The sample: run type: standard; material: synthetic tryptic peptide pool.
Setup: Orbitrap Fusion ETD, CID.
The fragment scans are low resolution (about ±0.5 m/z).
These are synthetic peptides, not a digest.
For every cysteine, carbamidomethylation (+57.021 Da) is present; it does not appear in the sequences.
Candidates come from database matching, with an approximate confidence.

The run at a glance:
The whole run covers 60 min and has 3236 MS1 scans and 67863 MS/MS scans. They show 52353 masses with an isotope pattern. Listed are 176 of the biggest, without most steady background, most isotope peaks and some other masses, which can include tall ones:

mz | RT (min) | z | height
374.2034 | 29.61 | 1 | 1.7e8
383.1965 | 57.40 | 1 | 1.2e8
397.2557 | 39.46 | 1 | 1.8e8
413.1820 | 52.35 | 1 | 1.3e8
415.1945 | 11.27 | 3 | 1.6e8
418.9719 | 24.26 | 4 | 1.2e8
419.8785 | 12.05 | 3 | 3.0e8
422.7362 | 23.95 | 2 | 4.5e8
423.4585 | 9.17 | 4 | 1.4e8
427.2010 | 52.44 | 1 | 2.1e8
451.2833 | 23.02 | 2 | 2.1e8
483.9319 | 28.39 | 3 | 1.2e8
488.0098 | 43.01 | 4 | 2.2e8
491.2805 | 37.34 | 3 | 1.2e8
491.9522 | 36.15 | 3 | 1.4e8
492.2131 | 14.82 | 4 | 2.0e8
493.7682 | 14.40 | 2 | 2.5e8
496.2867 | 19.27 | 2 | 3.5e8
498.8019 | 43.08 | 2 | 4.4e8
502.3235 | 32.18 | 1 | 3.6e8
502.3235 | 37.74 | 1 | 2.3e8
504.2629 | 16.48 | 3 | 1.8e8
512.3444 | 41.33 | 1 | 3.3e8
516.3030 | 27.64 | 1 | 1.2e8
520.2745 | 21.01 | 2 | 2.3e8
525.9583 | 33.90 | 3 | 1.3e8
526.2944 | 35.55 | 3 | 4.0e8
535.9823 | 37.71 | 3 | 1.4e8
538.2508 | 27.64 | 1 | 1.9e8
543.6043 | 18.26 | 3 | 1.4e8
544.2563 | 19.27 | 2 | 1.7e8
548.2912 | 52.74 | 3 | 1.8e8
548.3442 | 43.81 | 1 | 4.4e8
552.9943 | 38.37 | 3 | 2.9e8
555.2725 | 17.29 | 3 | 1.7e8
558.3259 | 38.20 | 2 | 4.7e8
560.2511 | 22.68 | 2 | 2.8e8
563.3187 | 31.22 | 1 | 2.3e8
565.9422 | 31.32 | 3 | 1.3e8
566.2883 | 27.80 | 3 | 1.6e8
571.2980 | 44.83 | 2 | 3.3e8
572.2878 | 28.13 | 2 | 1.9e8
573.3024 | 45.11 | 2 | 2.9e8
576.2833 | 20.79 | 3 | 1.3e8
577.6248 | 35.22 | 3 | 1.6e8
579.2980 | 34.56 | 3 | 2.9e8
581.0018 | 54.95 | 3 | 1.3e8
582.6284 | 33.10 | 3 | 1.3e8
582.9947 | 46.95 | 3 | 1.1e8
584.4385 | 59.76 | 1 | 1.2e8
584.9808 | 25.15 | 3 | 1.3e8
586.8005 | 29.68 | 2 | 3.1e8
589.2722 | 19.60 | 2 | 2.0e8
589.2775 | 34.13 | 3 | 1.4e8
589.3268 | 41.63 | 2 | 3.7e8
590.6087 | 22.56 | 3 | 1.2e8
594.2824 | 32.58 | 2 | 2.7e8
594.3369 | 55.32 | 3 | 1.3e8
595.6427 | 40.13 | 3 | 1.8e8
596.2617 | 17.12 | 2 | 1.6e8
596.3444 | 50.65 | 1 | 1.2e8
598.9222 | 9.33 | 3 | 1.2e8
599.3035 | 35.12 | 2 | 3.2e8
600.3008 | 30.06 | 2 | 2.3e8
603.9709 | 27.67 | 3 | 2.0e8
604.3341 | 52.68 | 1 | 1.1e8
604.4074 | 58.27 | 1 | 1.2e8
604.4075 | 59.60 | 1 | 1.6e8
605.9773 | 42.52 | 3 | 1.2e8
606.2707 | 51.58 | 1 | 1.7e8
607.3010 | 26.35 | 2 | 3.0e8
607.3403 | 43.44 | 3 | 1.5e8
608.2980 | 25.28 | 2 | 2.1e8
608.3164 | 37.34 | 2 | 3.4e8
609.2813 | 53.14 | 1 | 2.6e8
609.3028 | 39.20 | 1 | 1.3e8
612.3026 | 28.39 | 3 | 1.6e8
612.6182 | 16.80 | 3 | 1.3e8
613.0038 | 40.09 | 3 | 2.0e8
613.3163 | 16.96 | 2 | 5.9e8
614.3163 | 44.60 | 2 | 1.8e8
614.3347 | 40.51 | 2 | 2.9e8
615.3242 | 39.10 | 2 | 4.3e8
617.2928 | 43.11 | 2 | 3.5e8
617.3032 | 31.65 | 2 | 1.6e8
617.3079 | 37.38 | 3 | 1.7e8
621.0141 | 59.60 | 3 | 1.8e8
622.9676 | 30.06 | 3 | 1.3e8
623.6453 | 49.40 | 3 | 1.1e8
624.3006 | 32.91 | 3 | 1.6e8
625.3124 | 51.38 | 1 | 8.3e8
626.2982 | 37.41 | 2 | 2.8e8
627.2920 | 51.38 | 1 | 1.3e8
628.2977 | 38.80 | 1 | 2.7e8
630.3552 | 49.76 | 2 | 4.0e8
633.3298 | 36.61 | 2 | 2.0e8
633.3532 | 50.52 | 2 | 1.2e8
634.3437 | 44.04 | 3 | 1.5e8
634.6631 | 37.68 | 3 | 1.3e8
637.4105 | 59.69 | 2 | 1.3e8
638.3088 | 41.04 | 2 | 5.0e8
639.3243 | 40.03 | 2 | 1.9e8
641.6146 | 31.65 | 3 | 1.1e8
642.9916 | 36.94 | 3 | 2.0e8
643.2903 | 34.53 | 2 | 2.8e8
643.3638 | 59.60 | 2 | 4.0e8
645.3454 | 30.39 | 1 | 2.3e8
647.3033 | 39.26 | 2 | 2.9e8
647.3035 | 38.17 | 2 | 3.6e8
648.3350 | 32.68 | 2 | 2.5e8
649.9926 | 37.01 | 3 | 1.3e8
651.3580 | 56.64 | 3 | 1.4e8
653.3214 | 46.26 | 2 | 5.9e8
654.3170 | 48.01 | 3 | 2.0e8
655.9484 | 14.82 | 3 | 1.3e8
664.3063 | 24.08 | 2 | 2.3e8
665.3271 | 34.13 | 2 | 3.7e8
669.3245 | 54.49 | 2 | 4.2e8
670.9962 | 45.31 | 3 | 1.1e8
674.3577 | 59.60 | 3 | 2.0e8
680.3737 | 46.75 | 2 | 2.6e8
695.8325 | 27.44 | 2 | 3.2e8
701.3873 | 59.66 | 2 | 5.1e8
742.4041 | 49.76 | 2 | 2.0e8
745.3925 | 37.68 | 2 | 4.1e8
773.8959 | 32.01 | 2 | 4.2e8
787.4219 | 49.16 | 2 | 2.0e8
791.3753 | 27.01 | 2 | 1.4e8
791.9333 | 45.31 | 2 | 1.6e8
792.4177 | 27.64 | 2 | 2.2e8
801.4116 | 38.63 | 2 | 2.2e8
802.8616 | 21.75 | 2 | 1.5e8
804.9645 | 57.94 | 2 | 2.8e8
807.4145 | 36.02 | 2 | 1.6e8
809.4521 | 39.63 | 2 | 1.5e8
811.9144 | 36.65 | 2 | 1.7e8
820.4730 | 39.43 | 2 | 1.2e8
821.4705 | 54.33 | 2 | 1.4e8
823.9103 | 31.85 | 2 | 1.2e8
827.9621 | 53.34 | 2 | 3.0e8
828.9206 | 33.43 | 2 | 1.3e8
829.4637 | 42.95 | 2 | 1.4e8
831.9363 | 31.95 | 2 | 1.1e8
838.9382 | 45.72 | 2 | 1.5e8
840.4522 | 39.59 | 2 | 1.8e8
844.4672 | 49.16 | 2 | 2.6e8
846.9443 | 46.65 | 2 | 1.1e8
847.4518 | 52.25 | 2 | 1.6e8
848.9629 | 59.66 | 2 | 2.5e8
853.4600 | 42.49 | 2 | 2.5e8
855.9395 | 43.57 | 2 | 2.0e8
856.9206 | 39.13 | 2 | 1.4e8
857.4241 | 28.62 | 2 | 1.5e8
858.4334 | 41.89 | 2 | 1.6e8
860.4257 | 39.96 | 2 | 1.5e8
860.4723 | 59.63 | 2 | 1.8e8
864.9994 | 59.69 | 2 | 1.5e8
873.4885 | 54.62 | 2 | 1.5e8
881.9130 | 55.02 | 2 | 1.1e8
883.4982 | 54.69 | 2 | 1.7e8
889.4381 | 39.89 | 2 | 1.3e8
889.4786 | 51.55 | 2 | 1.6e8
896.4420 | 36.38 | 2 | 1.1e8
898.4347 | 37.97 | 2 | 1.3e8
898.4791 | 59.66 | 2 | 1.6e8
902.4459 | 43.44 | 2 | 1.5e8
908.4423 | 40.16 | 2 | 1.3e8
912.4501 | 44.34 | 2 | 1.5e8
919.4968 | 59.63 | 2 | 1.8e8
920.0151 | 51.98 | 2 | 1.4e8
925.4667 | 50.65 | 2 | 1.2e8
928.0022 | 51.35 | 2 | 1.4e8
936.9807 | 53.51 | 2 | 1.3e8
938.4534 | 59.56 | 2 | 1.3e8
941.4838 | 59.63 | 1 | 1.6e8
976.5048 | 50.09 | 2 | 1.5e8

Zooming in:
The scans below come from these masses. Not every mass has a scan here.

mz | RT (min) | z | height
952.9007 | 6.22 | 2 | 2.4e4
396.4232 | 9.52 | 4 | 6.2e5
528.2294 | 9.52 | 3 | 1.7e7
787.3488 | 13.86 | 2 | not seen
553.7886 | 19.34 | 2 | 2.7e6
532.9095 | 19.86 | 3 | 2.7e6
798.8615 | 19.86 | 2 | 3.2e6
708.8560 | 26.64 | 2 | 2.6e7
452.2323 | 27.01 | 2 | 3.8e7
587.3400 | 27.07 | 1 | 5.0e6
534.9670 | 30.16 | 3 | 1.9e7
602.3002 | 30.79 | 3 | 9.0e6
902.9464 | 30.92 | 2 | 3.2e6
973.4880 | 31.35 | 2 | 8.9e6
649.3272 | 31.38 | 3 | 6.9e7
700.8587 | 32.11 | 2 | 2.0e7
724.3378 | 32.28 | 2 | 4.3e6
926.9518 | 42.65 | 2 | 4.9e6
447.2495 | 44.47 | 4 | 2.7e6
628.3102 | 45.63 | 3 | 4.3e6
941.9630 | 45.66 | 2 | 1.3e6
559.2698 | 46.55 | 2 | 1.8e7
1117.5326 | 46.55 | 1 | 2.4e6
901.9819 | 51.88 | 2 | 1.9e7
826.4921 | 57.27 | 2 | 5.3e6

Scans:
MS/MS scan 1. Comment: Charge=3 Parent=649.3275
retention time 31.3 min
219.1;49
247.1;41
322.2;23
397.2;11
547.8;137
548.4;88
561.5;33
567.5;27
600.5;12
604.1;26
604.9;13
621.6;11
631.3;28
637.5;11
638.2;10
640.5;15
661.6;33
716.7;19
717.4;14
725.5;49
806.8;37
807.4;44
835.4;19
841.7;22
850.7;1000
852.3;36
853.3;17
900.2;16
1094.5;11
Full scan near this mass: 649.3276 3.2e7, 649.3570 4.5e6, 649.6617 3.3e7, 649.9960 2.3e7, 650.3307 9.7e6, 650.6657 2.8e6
Assignment: FVSYQNIPTHQAQAWR - confident
Assignments:
- 631.3: y5
- 1094.5: y9
- 547.8: y9++
- 661.6: y11++
- 725.5: y12++
- 806.8: y13++
- 850.7: y14++
- 567.5: y14+++
- 247.1: b2
- 852.3: b7
- 219.1: a2
- 853.3: b7 isotope

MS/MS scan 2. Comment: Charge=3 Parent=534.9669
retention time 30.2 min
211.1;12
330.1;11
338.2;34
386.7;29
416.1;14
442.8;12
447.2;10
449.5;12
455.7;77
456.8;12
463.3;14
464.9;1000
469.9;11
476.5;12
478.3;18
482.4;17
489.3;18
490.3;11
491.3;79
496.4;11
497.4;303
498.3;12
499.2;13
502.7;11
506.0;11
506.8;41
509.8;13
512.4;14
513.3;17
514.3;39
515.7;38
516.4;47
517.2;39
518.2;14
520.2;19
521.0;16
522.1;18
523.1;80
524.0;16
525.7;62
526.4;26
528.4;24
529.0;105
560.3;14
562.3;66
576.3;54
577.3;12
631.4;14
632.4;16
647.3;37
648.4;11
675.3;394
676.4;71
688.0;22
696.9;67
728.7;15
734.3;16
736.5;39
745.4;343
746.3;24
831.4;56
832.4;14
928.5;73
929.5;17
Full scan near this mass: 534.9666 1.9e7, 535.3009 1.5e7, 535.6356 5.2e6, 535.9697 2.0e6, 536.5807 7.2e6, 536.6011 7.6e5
Assignment: IPEVHVPPSSAVSGVK - confident
Assignments:
- 647.3: y7
- 831.4: y9
- 928.5: y10
- 464.9: y10++
- 514.3: y11++
- 696.9: y14++
- 745.4: y15++
- 497.4: y15+++
- 576.3: b5
- 675.3: b6
- 338.2: b6++
- 386.7: b7++
- 455.7: y10-H2O++
- 736.5: y15-H2O++
- 529.0: precursor-H2O+++
- 577.3: b5 isotope
- 648.4: y7 isotope
- 676.4: b6 isotope
- 832.4: y9 isotope
- 929.5: y10 isotope

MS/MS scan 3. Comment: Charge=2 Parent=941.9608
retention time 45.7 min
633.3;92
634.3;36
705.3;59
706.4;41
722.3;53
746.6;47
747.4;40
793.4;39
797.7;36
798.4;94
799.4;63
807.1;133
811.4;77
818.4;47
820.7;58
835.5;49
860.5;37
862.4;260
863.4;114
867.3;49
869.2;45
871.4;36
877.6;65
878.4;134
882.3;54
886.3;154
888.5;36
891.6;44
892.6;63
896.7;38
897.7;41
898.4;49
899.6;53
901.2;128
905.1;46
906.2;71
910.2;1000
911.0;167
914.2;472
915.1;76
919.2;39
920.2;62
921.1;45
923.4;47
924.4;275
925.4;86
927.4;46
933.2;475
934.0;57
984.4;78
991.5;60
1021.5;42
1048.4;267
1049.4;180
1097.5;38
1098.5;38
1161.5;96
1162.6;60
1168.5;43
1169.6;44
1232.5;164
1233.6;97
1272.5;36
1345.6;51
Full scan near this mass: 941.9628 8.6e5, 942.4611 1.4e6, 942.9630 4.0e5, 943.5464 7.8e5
Assignment: ENFFIALGEPKWM(+15.99)ER - confident
Assignments:
- 862.4: y6
- 991.5: y7
- 1048.4: y8
- 1161.5: y9
- 1232.5: y10
- 1345.6: y11
- 722.3: b6
- 835.5: b7
- 892.6: b8
- 1021.5: b9
- 633.3: b5-H2O
- 705.3: b6-NH3
- 818.4: b7-NH3
- 933.2: precursor-H2O++
- 863.4: y6 isotope
- 1049.4: y8 isotope
- 1162.6: y9 isotope
- 1233.6: y10 isotope

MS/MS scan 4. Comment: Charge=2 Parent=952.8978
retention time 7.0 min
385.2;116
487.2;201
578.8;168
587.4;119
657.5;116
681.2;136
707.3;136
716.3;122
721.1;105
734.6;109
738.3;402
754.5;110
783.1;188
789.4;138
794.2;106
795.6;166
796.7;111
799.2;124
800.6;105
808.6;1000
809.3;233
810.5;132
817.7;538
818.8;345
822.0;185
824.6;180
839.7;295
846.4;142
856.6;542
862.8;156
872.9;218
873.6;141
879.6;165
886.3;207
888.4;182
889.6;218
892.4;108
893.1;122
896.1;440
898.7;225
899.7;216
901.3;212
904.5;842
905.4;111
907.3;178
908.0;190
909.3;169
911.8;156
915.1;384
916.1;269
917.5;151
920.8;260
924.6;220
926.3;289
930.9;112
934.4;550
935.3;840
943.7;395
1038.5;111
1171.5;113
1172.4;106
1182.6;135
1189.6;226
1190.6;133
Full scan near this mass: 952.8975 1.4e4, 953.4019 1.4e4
Assignment: ECPESLCQYSFNSQR - leaning
Assignments:
- 738.3: y6
- 901.3: y7
- 1189.6: y9
- 808.6: y13++
- 888.4: y14++
- 716.3: b6
- 487.2: y4-NH3
- 1171.5: y9-H2O
- 943.7: precursor-H2O++
- 1190.6: y9 isotope

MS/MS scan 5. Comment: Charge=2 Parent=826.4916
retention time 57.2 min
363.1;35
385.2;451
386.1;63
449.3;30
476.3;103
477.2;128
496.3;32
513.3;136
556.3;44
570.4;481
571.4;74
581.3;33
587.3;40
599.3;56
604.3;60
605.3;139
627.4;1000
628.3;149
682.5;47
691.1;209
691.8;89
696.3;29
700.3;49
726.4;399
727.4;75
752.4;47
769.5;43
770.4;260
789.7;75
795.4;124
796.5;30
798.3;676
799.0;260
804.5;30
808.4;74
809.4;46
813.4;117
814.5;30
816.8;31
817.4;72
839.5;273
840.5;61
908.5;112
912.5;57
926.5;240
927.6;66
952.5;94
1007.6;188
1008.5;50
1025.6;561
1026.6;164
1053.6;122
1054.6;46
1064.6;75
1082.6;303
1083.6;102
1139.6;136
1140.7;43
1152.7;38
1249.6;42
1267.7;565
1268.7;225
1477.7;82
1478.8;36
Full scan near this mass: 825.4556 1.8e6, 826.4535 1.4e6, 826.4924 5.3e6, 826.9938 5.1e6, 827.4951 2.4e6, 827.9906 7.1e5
Assignment: GILTDVTLLVGGQPLR - confident
Assignments:
- 513.3: y4
- 570.4: y5
- 627.4: y6
- 726.4: y7
- 839.5: y8
- 952.5: y9
- 477.2: y9++
- 1053.6: y10
- 1152.7: y11
- 1267.7: y12
- 798.3: y15++
- 599.3: b6
- 700.3: b7
- 813.4: b8
- 926.5: b9
- 1025.6: b10
- 1082.6: b11
- 1139.6: b12
- 1477.7: b15
- 496.3: y4-NH3
- 581.3: b6-H2O
- 682.5: b7-H2O
- 795.4: b8-H2O
- 908.5: b9-H2O
- 1007.6: b10-H2O
- 1064.6: b11-H2O
- 385.2: y3 or b4
- 817.4: precursor-H2O++
- 628.3: y6 isotope
- 727.4: y7 isotope
- 796.5: b8-H2O isotope
- 814.5: b8 isotope
- 840.5: y8 isotope
- 927.6: b9 isotope
- 1008.5: b10-H2O isotope
- 1026.6: b10 isotope
- 1083.6: b11 isotope
- 1140.7: b12 isotope
- 1268.7: y12 isotope
- 1478.8: b15 isotope

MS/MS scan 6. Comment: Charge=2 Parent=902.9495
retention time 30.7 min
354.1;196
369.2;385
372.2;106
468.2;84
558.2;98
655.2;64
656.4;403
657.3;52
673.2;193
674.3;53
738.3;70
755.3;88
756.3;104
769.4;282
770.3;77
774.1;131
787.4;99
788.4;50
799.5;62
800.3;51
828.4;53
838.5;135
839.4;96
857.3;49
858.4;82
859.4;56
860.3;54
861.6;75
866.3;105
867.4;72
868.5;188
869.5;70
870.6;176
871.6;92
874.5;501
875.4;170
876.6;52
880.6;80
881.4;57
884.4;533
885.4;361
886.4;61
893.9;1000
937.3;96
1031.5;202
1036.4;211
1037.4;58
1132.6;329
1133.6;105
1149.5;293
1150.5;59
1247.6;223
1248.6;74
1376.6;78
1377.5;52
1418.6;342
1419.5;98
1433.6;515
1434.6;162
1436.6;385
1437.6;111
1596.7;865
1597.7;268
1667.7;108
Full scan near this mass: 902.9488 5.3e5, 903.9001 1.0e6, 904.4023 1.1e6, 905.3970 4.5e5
Assignment: HAYGEDTYVISTVPPR - confident
Assignments:
- 369.2: y3
- 468.2: y4
- 656.4: y6
- 769.4: y7
- 868.5: y8
- 1031.5: y9
- 1132.6: y10
- 1247.6: y11
- 1376.6: y12
- 1433.6: y13
- 1596.7: y14
- 1667.7: y15
- 372.2: b3
- 558.2: b5
- 673.2: b6
- 774.1: b7
- 937.3: b8
- 1036.4: b9
- 1149.5: b10
- 1436.6: b13
- 354.1: b3-H2O
- 655.2: b6-H2O
- 756.3: b7-H2O
- 1418.6: b13-H2O
- 893.9: precursor-H2O++
- 657.3: y6 isotope
- 674.3: b6 isotope
- 770.3: y7 isotope
- 869.5: y8 isotope
- 1037.4: b9 isotope
- 1133.6: y10 isotope
- 1150.5: b10 isotope
- 1248.6: y11 isotope
- 1377.5: y12 isotope
- 1419.5: b13-H2O isotope
- 1434.6: y13 isotope
- 1437.6: b13 isotope
- 1597.7: y14 isotope

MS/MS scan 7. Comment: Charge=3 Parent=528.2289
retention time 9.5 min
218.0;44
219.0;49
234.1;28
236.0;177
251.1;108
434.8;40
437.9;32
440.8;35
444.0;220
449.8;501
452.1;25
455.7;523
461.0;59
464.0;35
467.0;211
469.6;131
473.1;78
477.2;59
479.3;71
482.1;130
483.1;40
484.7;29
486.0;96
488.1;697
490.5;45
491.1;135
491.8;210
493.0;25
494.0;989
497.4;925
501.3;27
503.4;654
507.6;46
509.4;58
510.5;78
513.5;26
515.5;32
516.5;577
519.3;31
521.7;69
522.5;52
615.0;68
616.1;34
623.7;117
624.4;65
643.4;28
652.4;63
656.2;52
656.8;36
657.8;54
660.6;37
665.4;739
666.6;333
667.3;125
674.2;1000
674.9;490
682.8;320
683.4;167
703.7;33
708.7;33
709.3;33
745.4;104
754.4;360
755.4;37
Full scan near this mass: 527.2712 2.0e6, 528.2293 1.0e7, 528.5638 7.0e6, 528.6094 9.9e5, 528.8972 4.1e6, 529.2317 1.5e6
Assignment: IHTGEKPHACDTCG - confident
Assignments:
- 236.0: y2
- 452.1: y4
- 251.1: b2
- 486.0: b9++
- 623.7: b11++
- 674.2: b12++
- 754.4: b13++
- 503.4: b13+++
- 745.4: b13-H2O++ or b7-H2O

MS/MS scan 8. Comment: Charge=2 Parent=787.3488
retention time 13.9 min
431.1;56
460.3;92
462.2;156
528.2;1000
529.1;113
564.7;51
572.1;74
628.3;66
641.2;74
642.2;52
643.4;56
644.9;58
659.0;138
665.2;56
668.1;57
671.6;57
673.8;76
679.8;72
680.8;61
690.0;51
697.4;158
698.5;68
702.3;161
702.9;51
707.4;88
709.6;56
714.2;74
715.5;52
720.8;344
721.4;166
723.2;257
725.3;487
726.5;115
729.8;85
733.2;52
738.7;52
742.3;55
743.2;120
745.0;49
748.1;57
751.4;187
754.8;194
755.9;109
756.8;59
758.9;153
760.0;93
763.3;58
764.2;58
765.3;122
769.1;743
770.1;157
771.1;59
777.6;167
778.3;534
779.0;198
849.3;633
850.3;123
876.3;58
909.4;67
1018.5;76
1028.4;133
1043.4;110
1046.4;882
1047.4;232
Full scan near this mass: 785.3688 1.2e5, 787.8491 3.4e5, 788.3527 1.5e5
Assignment: GISGSEGHPSHPPAED - confident
Assignments:
- 431.1: y4
- 528.2: y5
- 665.2: y6
- 849.3: y8
- 1043.4: y10
- 659.0: y13++
- 702.3: y14++
- 758.9: y15++
- 725.3: b8
- 909.4: b10
- 1046.4: b11
- 720.8: b15++
- 1028.4: b11-H2O
- 778.3: precursor-H2O++
- 529.1: y5 isotope
- 726.5: b8 isotope
- 850.3: y8 isotope
- 1047.4: b11 isotope

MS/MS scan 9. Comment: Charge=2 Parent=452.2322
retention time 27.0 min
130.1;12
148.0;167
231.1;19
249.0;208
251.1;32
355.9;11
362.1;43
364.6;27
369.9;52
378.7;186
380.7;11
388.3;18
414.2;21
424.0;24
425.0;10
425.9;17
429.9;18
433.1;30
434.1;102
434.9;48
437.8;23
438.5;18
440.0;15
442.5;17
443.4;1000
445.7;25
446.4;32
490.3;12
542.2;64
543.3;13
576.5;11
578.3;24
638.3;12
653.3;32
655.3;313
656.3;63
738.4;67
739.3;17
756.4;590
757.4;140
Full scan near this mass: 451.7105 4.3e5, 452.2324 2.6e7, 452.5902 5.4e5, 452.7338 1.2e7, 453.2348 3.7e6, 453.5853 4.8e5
Assignment: LHYQLTE - confident
Assignments:
- 148.0: y1
- 249.0: y2
- 362.1: y3
- 653.3: y5
- 251.1: b2
- 414.2: b3
- 542.2: b4
- 655.3: b5
- 756.4: b6
- 378.7: b6++
- 738.4: b6-H2O
- 443.4: precursor-H2O++
- 543.3: b4 isotope
- 656.3: b5 isotope
- 757.4: b6 isotope

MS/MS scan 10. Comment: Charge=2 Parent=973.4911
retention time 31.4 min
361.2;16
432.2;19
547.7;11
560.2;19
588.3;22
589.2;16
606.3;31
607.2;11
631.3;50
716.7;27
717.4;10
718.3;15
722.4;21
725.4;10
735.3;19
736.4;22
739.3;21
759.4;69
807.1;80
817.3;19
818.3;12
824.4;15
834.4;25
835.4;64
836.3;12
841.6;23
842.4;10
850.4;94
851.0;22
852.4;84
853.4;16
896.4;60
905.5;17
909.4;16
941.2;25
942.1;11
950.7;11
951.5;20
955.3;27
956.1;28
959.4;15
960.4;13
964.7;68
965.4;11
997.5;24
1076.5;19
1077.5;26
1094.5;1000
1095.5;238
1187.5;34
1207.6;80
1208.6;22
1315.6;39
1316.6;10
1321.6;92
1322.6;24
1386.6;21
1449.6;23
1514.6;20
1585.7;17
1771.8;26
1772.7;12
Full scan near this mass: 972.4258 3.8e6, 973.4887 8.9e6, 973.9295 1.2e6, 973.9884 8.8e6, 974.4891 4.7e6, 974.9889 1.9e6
Same neutral mass as scan 1, at another charge and at about the same time. Recurring here: that scan's b7, y5, y9, y13++ and y14++.
Assignment: FVSYQNIPTHQAQAWR - confident
Assignments:
- 361.2: y2
- 432.2: y3
- 560.2: y4
- 631.3: y5
- 759.4: y6
- 896.4: y7
- 997.5: y8
- 1094.5: y9
- 1207.6: y10
- 1321.6: y11
- 1449.6: y12
- 807.1: y13++
- 850.4: y14++
- 739.3: b6
- 852.4: b7
- 1187.5: b10
- 1315.6: b11
- 1386.6: b12
- 1585.7: b14
- 1771.8: b15
- 1077.5: y9-NH3
- 722.4: b6-NH3
- 834.4: b7-H2O
- 835.4: b7-NH3
- 836.3: b7-NH3 isotope
- 853.4: b7 isotope
- 1095.5: y9 isotope
- 1208.6: y10 isotope
- 1316.6: b11 isotope
- 1322.6: y11 isotope
- 1772.7: b15 isotope

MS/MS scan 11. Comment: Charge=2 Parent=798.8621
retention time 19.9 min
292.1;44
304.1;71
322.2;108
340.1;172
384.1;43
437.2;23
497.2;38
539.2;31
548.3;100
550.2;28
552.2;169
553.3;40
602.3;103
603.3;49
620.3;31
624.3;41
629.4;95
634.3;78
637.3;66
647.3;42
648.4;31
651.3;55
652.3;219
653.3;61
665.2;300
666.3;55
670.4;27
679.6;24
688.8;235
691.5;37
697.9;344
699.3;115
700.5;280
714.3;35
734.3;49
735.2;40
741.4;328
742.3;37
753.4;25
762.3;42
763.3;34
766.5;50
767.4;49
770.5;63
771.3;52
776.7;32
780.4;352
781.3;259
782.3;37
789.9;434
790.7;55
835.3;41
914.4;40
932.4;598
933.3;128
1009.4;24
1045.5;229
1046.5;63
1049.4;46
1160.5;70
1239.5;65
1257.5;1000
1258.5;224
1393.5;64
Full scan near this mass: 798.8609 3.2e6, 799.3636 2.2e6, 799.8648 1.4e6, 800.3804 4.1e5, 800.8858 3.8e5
Assignment: DSHPDLPGTEGGTEGK - confident
Assignments:
- 548.3: y6
- 835.3: y9
- 932.4: y10
- 1045.5: y11
- 1160.5: y12
- 1257.5: y13
- 629.4: y13++
- 697.9: y14++
- 741.4: y15++
- 340.1: b3
- 437.2: b4
- 552.2: b5
- 665.2: b6
- 762.3: b7
- 1049.4: b10
- 1393.5: b14
- 914.4: y10-H2O
- 1239.5: y13-H2O
- 688.8: y14-H2O++
- 322.2: b3-H2O
- 647.3: b6-H2O
- 637.3: a6
- 734.3: a7
- 789.9: precursor-H2O++
- 553.3: b5 isotope
- 666.3: b6 isotope
- 933.3: y10 isotope
- 1046.5: y11 isotope
- 1258.5: y13 isotope

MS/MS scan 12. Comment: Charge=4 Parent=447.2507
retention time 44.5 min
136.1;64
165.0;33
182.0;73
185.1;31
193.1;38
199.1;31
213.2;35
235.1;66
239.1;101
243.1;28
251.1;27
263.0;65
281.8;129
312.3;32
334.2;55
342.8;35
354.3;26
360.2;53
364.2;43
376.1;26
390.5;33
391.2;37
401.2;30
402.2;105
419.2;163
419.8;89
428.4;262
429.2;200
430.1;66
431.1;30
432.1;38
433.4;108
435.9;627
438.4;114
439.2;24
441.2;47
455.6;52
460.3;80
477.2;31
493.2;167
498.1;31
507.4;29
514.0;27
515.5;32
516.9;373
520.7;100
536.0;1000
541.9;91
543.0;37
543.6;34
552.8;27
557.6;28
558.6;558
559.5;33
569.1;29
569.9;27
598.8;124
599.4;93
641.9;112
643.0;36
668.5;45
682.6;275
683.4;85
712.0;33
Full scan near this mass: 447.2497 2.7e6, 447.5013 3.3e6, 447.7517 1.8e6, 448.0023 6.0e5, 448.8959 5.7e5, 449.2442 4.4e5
Assignment: LLHLIWIHAEHLAGY - confident
Assignments:
- 182.0: y1
- 239.1: y2
- 598.8: y10++
- 520.7: y13+++
- 558.6: y14+++
- 364.2: b3
- 477.2: b4
- 682.6: b11++
- 493.2: b12+++
- 516.9: b13+++
- 536.0: b14+++
- 136.1: Y immonium

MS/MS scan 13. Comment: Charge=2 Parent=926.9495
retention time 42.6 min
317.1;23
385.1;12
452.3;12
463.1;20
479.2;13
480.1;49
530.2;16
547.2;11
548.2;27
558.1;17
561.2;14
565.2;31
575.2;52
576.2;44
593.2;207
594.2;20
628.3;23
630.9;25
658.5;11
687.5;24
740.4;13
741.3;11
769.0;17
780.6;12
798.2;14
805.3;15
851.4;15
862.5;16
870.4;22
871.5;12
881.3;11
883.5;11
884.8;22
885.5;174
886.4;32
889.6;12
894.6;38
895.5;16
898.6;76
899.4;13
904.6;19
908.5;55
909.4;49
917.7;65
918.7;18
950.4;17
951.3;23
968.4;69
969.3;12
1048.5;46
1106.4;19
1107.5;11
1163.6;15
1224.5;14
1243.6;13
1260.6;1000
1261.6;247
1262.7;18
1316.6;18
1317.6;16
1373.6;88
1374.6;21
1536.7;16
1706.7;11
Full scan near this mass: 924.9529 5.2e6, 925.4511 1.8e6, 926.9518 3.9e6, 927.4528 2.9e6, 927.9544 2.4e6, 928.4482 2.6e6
Assignment: NSDYLPDYPLNSDLVK - confident
Assignments:
- 885.5: y8
- 1048.5: y9
- 1260.6: y11
- 630.9: y11++
- 1373.6: y12
- 687.5: y12++
- 317.1: b3
- 480.1: b4
- 593.2: b5
- 968.4: b8
- 1706.7: b15
- 463.1: b4-NH3
- 575.2: b5-H2O
- 951.3: b8-NH3
- 565.2: a5
- 594.2: b5 isotope
- 886.4: y8 isotope
- 969.3: b8 isotope
- 1261.6: y11 isotope
- 1374.6: y12 isotope

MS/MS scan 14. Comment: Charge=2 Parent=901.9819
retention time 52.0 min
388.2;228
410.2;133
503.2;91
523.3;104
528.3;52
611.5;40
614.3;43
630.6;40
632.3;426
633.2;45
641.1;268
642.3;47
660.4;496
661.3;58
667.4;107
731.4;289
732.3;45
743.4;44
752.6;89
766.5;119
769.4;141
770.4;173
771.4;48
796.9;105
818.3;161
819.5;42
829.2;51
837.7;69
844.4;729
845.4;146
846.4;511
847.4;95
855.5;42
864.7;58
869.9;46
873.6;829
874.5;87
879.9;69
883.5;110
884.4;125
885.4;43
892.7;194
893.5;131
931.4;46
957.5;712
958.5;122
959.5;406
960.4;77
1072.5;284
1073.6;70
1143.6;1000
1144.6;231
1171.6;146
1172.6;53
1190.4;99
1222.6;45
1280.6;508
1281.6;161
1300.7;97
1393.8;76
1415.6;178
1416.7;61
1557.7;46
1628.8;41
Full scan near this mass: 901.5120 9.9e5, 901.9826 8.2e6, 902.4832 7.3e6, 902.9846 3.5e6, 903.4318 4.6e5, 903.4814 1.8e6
Assignment: (-17.03)-QVAQLHWILVEDAAAR - confident
Assignments:
- 388.2: y4
- 503.2: y5
- 632.3: y6
- 731.4: y7
- 844.4: y8
- 957.5: y9
- 1143.6: y10
- 1280.6: y11
- 641.1: y11++
- 1393.8: y12
- 796.9: y14++
- 410.2: b4
- 523.3: b5
- 660.4: b6
- 846.4: b7
- 959.5: b8
- 1072.5: b9
- 1171.6: b10
- 1300.7: b11
- 1415.6: b12
- 1557.7: b14
- 1628.8: b15
- 614.3: y6-H2O
- 752.6: y13-H2O++
- 818.3: a7
- 892.7: precursor-H2O++
- 633.2: y6 isotope
- 661.3: b6 isotope
- 732.3: y7 isotope
- 845.4: y8 isotope
- 847.4: b7 isotope
- 958.5: y9 isotope
- 960.4: b8 isotope
- 1073.6: b9 isotope
- 1144.6: y10 isotope
- 1172.6: b10 isotope
- 1281.6: y11 isotope
- 1416.7: b12 isotope

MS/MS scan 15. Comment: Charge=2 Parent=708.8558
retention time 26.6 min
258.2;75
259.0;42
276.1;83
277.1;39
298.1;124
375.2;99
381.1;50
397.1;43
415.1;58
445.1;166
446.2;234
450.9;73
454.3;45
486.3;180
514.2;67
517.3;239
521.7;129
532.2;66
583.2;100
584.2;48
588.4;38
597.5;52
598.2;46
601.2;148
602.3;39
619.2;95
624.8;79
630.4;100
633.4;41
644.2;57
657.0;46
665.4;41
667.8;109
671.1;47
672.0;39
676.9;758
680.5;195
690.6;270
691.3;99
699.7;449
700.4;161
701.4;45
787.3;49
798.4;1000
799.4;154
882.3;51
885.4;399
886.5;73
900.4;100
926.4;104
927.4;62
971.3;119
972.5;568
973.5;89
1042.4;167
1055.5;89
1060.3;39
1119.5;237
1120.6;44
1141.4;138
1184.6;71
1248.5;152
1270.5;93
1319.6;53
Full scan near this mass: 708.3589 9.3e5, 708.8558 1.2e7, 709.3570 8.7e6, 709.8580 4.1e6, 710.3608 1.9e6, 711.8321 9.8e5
Assignment: PAEM(+15.99)SSPALAAVEK - confident
Assignments:
- 276.1: y2
- 375.2: y3
- 446.2: y4
- 517.3: y5
- 630.4: y6
- 798.4: y8
- 885.4: y9
- 972.5: y10
- 1119.5: y11
- 1248.5: y12
- 624.8: y12++
- 1319.6: y13
- 298.1: b3
- 445.1: b4
- 532.2: b5
- 619.2: b6
- 787.3: b8
- 900.4: b9
- 971.3: b10
- 1042.4: b11
- 1141.4: b12
- 1270.5: b13
- 258.2: y2-H2O
- 514.2: b5-H2O
- 601.2: b6-H2O
- 882.3: b9-H2O
- 699.7: precursor-H2O++
- 602.3: b6-H2O isotope
- 799.4: y8 isotope
- 886.5: y9 isotope
- 973.5: y10 isotope
- 1120.6: y11 isotope

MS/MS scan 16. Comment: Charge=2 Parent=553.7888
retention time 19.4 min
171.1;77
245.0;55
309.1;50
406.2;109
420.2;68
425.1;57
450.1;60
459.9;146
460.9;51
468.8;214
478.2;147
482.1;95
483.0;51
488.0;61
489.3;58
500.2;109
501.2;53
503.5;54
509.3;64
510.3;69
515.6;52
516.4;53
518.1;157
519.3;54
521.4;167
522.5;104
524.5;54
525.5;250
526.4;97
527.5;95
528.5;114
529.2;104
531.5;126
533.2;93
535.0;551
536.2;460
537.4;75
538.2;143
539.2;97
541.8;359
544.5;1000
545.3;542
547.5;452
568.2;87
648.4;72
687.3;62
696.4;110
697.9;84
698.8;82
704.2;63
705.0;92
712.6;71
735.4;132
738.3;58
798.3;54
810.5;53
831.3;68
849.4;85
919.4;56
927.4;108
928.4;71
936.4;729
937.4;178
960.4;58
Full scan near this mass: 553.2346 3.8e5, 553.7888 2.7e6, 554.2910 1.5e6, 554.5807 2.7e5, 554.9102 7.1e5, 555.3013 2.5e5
Assignment: AVSNSDLSSVK - confident
Assignments:
- 420.2: y4
- 533.2: y5
- 648.4: y6
- 735.4: y7
- 849.4: y8
- 936.4: y9
- 468.8: y9++
- 171.1: b2
- 687.3: b7
- 960.4: b10
- 516.4: y5-NH3
- 919.4: y9-NH3
- 544.5: precursor-H2O++
- 937.4: y9 isotope

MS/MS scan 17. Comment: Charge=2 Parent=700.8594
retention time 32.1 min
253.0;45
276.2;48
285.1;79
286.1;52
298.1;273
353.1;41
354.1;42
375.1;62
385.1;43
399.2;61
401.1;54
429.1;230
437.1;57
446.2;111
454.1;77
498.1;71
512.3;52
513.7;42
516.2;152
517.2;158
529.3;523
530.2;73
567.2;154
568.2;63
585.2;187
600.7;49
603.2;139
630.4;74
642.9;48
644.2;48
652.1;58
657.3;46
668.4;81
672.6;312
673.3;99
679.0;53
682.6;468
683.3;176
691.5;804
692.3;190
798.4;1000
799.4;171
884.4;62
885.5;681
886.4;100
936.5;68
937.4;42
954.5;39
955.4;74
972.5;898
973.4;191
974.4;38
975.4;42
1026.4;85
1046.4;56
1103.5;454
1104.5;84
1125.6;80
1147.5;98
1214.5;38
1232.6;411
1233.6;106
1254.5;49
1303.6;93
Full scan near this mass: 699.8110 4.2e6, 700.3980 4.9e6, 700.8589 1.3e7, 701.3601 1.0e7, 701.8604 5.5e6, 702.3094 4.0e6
Against scan 15, the neutral mass is about 15.99 Da lighter. The peaks in common include scan 15's y2, y3, y4, y5, y6, y8, y9 and y10. Shifted by that mass: that scan's b4 to 429.1, b5 to 516.2, b6 to 603.2, b9 to 884.4, b10 to 955.4.
Assignment: PAEMSSPALAAVEK - confident
Assignments:
- 276.2: y2
- 375.1: y3
- 446.2: y4
- 517.2: y5
- 630.4: y6
- 798.4: y8
- 885.5: y9
- 972.5: y10
- 1103.5: y11
- 1232.6: y12
- 1303.6: y13
- 298.1: b3
- 429.1: b4
- 516.2: b5
- 603.2: b6
- 884.4: b9
- 955.4: b10
- 1026.4: b11
- 1125.6: b12
- 1254.5: b13
- 954.5: y10-H2O
- 1214.5: y12-H2O
- 498.1: b5-H2O
- 585.2: b6-H2O
- 401.1: a4
- 691.5: precursor-H2O++
- 799.4: y8 isotope
- 886.4: y9 isotope
- 973.4: y10 isotope
- 1104.5: y11 isotope
- 1233.6: y12 isotope

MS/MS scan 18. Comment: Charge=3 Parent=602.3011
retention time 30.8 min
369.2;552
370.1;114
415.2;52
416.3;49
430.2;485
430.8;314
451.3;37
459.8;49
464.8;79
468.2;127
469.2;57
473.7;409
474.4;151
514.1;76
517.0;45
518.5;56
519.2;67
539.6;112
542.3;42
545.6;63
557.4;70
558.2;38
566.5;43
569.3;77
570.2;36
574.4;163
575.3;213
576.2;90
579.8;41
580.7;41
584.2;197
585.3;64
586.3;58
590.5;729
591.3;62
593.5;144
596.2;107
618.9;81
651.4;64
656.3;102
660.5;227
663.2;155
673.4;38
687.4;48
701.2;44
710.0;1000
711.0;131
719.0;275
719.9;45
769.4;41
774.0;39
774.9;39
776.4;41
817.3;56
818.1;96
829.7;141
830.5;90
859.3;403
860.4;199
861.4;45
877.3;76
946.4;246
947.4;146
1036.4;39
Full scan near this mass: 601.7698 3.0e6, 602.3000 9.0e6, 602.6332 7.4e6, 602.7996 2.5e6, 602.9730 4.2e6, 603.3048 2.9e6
The same neutral mass as scan 6, in a different charge state and at about the same time. Shared peaks include scan 6's b6, b9, y3, y4, y6 and y7.
Assignment: HAYGEDTYVISTVPPR - confident
Assignments:
- 369.2: y3
- 468.2: y4
- 569.3: y5
- 656.3: y6
- 769.4: y7
- 673.4: b6
- 1036.4: b9
- 575.3: b10++
- 618.9: b11++
- 719.0: b13++
- 451.3: y4-NH3
- 660.5: b12-H2O++
- 710.0: b13-H2O++
- 596.2: precursor-H2O+++
- 370.1: y3 isotope
- 570.2: y5 isotope

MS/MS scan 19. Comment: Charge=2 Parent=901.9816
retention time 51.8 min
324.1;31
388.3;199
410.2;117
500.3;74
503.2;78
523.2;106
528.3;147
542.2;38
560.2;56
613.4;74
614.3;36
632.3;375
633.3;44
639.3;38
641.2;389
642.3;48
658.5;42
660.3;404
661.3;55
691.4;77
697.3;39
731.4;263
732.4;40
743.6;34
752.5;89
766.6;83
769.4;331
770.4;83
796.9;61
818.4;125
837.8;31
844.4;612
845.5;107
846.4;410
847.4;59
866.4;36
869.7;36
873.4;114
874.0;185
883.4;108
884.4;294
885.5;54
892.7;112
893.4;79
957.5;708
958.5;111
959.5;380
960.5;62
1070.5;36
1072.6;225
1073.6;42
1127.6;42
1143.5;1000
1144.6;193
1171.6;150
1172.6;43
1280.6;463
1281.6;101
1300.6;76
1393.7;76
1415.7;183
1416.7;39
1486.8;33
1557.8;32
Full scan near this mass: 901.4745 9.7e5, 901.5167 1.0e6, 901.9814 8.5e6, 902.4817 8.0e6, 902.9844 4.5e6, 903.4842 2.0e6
The same precursor as scan 14 and at about the same time. Shared peaks include scan 14's y7, y8, y9, y10, y11, y11++, y12 and y14++.
Assignment: (-17.03)-QVAQLHWILVEDAAAR - confident
Assignments:
- 388.3: y4
- 503.2: y5
- 632.3: y6
- 731.4: y7
- 844.4: y8
- 957.5: y9
- 1143.5: y10
- 1280.6: y11
- 641.2: y11++
- 1393.7: y12
- 697.3: y12++
- 796.9: y14++
- 410.2: b4
- 523.2: b5
- 660.3: b6
- 846.4: b7
- 959.5: b8
- 1072.6: b9
- 1171.6: b10
- 1300.6: b11
- 1415.7: b12
- 1486.8: b13
- 1557.8: b14
- 752.5: y13-H2O++
- 818.4: a7
- 892.7: precursor-H2O++
- 633.3: y6 isotope
- 661.3: b6 isotope
- 732.4: y7 isotope
- 845.5: y8 isotope
- 847.4: b7 isotope
- 958.5: y9 isotope
- 960.5: b8 isotope
- 1073.6: b9 isotope
- 1144.6: y10 isotope
- 1172.6: b10 isotope
- 1281.6: y11 isotope
- 1416.7: b12 isotope

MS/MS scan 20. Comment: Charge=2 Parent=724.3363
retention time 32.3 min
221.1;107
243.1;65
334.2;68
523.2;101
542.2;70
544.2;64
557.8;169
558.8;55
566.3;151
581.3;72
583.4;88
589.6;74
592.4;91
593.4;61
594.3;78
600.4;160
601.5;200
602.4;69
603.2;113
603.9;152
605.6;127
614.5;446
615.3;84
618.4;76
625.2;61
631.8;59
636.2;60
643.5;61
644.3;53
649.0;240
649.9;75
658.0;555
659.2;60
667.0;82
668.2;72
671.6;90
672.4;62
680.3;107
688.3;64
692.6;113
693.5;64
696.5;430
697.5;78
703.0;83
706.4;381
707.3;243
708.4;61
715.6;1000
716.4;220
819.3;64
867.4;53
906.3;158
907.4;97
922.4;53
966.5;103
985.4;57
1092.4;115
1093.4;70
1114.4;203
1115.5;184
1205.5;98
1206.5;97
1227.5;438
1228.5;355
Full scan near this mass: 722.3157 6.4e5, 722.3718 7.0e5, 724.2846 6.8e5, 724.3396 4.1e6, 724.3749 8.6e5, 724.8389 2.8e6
Assignment: LELGESGHQYLSD - confident
Assignments:
- 221.1: y2
- 334.2: y3
- 625.2: y5
- 819.3: y7
- 906.3: y8
- 1092.4: y10
- 1205.5: y11
- 603.2: y11++
- 243.1: b2
- 542.2: b5
- 1114.4: b10
- 557.8: b10++
- 1227.5: b11
- 614.5: b11++
- 658.0: b12++
- 715.6: precursor-H2O++
- 907.4: y8 isotope
- 1093.4: y10 isotope
- 1228.5: b11 isotope

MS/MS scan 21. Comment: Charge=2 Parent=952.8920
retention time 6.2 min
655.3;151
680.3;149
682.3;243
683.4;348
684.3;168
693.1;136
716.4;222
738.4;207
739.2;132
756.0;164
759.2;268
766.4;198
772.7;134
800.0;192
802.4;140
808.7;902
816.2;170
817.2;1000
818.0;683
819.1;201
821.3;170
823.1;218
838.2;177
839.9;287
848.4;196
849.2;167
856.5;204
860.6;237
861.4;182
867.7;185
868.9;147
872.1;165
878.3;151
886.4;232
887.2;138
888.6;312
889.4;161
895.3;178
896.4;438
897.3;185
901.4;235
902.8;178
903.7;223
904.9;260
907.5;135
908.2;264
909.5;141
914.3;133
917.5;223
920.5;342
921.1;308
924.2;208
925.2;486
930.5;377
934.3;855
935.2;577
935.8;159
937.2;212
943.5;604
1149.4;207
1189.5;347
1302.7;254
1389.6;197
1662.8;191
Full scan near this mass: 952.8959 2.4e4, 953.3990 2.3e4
Assignment: ECPESLCQYSFNSQR - fairly confident
Assignments:
- 738.4: y6
- 901.4: y7
- 1189.5: y9
- 1302.7: y10
- 1389.6: y11
- 808.7: y13++
- 888.6: y14++
- 716.4: b6
- 1149.4: b9-H2O
- 943.5: precursor-H2O++

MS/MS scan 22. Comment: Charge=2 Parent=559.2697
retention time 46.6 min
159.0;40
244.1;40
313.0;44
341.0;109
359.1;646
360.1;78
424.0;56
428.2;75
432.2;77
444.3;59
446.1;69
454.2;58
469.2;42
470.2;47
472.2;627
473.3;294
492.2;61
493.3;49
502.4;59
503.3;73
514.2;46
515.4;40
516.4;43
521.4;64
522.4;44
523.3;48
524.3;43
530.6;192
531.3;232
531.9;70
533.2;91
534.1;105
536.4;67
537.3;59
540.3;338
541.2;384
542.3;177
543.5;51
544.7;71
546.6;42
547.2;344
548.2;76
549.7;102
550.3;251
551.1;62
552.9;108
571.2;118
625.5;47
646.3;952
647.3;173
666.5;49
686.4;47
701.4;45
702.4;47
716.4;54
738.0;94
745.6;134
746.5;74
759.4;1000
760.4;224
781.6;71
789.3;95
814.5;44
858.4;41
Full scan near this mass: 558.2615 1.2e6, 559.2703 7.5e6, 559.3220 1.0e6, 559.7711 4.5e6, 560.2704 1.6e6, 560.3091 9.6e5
Assignment: DGWIVDYIH - confident
Assignments:
- 432.2: y3
- 547.2: y4
- 646.3: y5
- 759.4: y6
- 359.1: b3
- 472.2: b4
- 571.2: b5
- 686.4: b6
- 341.0: b3-H2O
- 454.2: b4-H2O
- 550.3: precursor-H2O++
- 159.0: W immonium
- 360.1: b3 isotope
- 548.2: y4 isotope
- 647.3: y5 isotope
- 760.4: y6 isotope

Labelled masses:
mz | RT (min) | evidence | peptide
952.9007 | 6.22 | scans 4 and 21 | ECPESLCQYSFNSQR
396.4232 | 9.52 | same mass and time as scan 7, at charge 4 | IHTGEKPHACDTCG
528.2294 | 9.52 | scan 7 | IHTGEKPHACDTCG
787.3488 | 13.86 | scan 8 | GISGSEGHPSHPPAED
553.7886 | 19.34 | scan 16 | AVSNSDLSSVK
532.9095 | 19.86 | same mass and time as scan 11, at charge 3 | DSHPDLPGTEGGTEGK
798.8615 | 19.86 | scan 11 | DSHPDLPGTEGGTEGK
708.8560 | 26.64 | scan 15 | PAEM(+15.99)SSPALAAVEK
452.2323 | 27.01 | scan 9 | LHYQLTE
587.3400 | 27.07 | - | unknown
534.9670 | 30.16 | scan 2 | IPEVHVPPSSAVSGVK
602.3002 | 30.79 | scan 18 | HAYGEDTYVISTVPPR
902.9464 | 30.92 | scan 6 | HAYGEDTYVISTVPPR
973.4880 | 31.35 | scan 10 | FVSYQNIPTHQAQAWR
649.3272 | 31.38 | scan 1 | FVSYQNIPTHQAQAWR
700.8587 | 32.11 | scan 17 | PAEMSSPALAAVEK
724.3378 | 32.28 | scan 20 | LELGESGHQYLSD
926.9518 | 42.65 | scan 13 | NSDYLPDYPLNSDLVK
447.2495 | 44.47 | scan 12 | LLHLIWIHAEHLAGY
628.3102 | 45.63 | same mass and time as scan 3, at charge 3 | ENFFIALGEPKWM(+15.99)ER
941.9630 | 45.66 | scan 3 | ENFFIALGEPKWM(+15.99)ER
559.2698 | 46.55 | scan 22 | DGWIVDYIH
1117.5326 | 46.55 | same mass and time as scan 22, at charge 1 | DGWIVDYIH
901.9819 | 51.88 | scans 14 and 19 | (-17.03)-QVAQLHWILVEDAAAR
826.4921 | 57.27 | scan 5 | GILTDVTLLVGGQPLR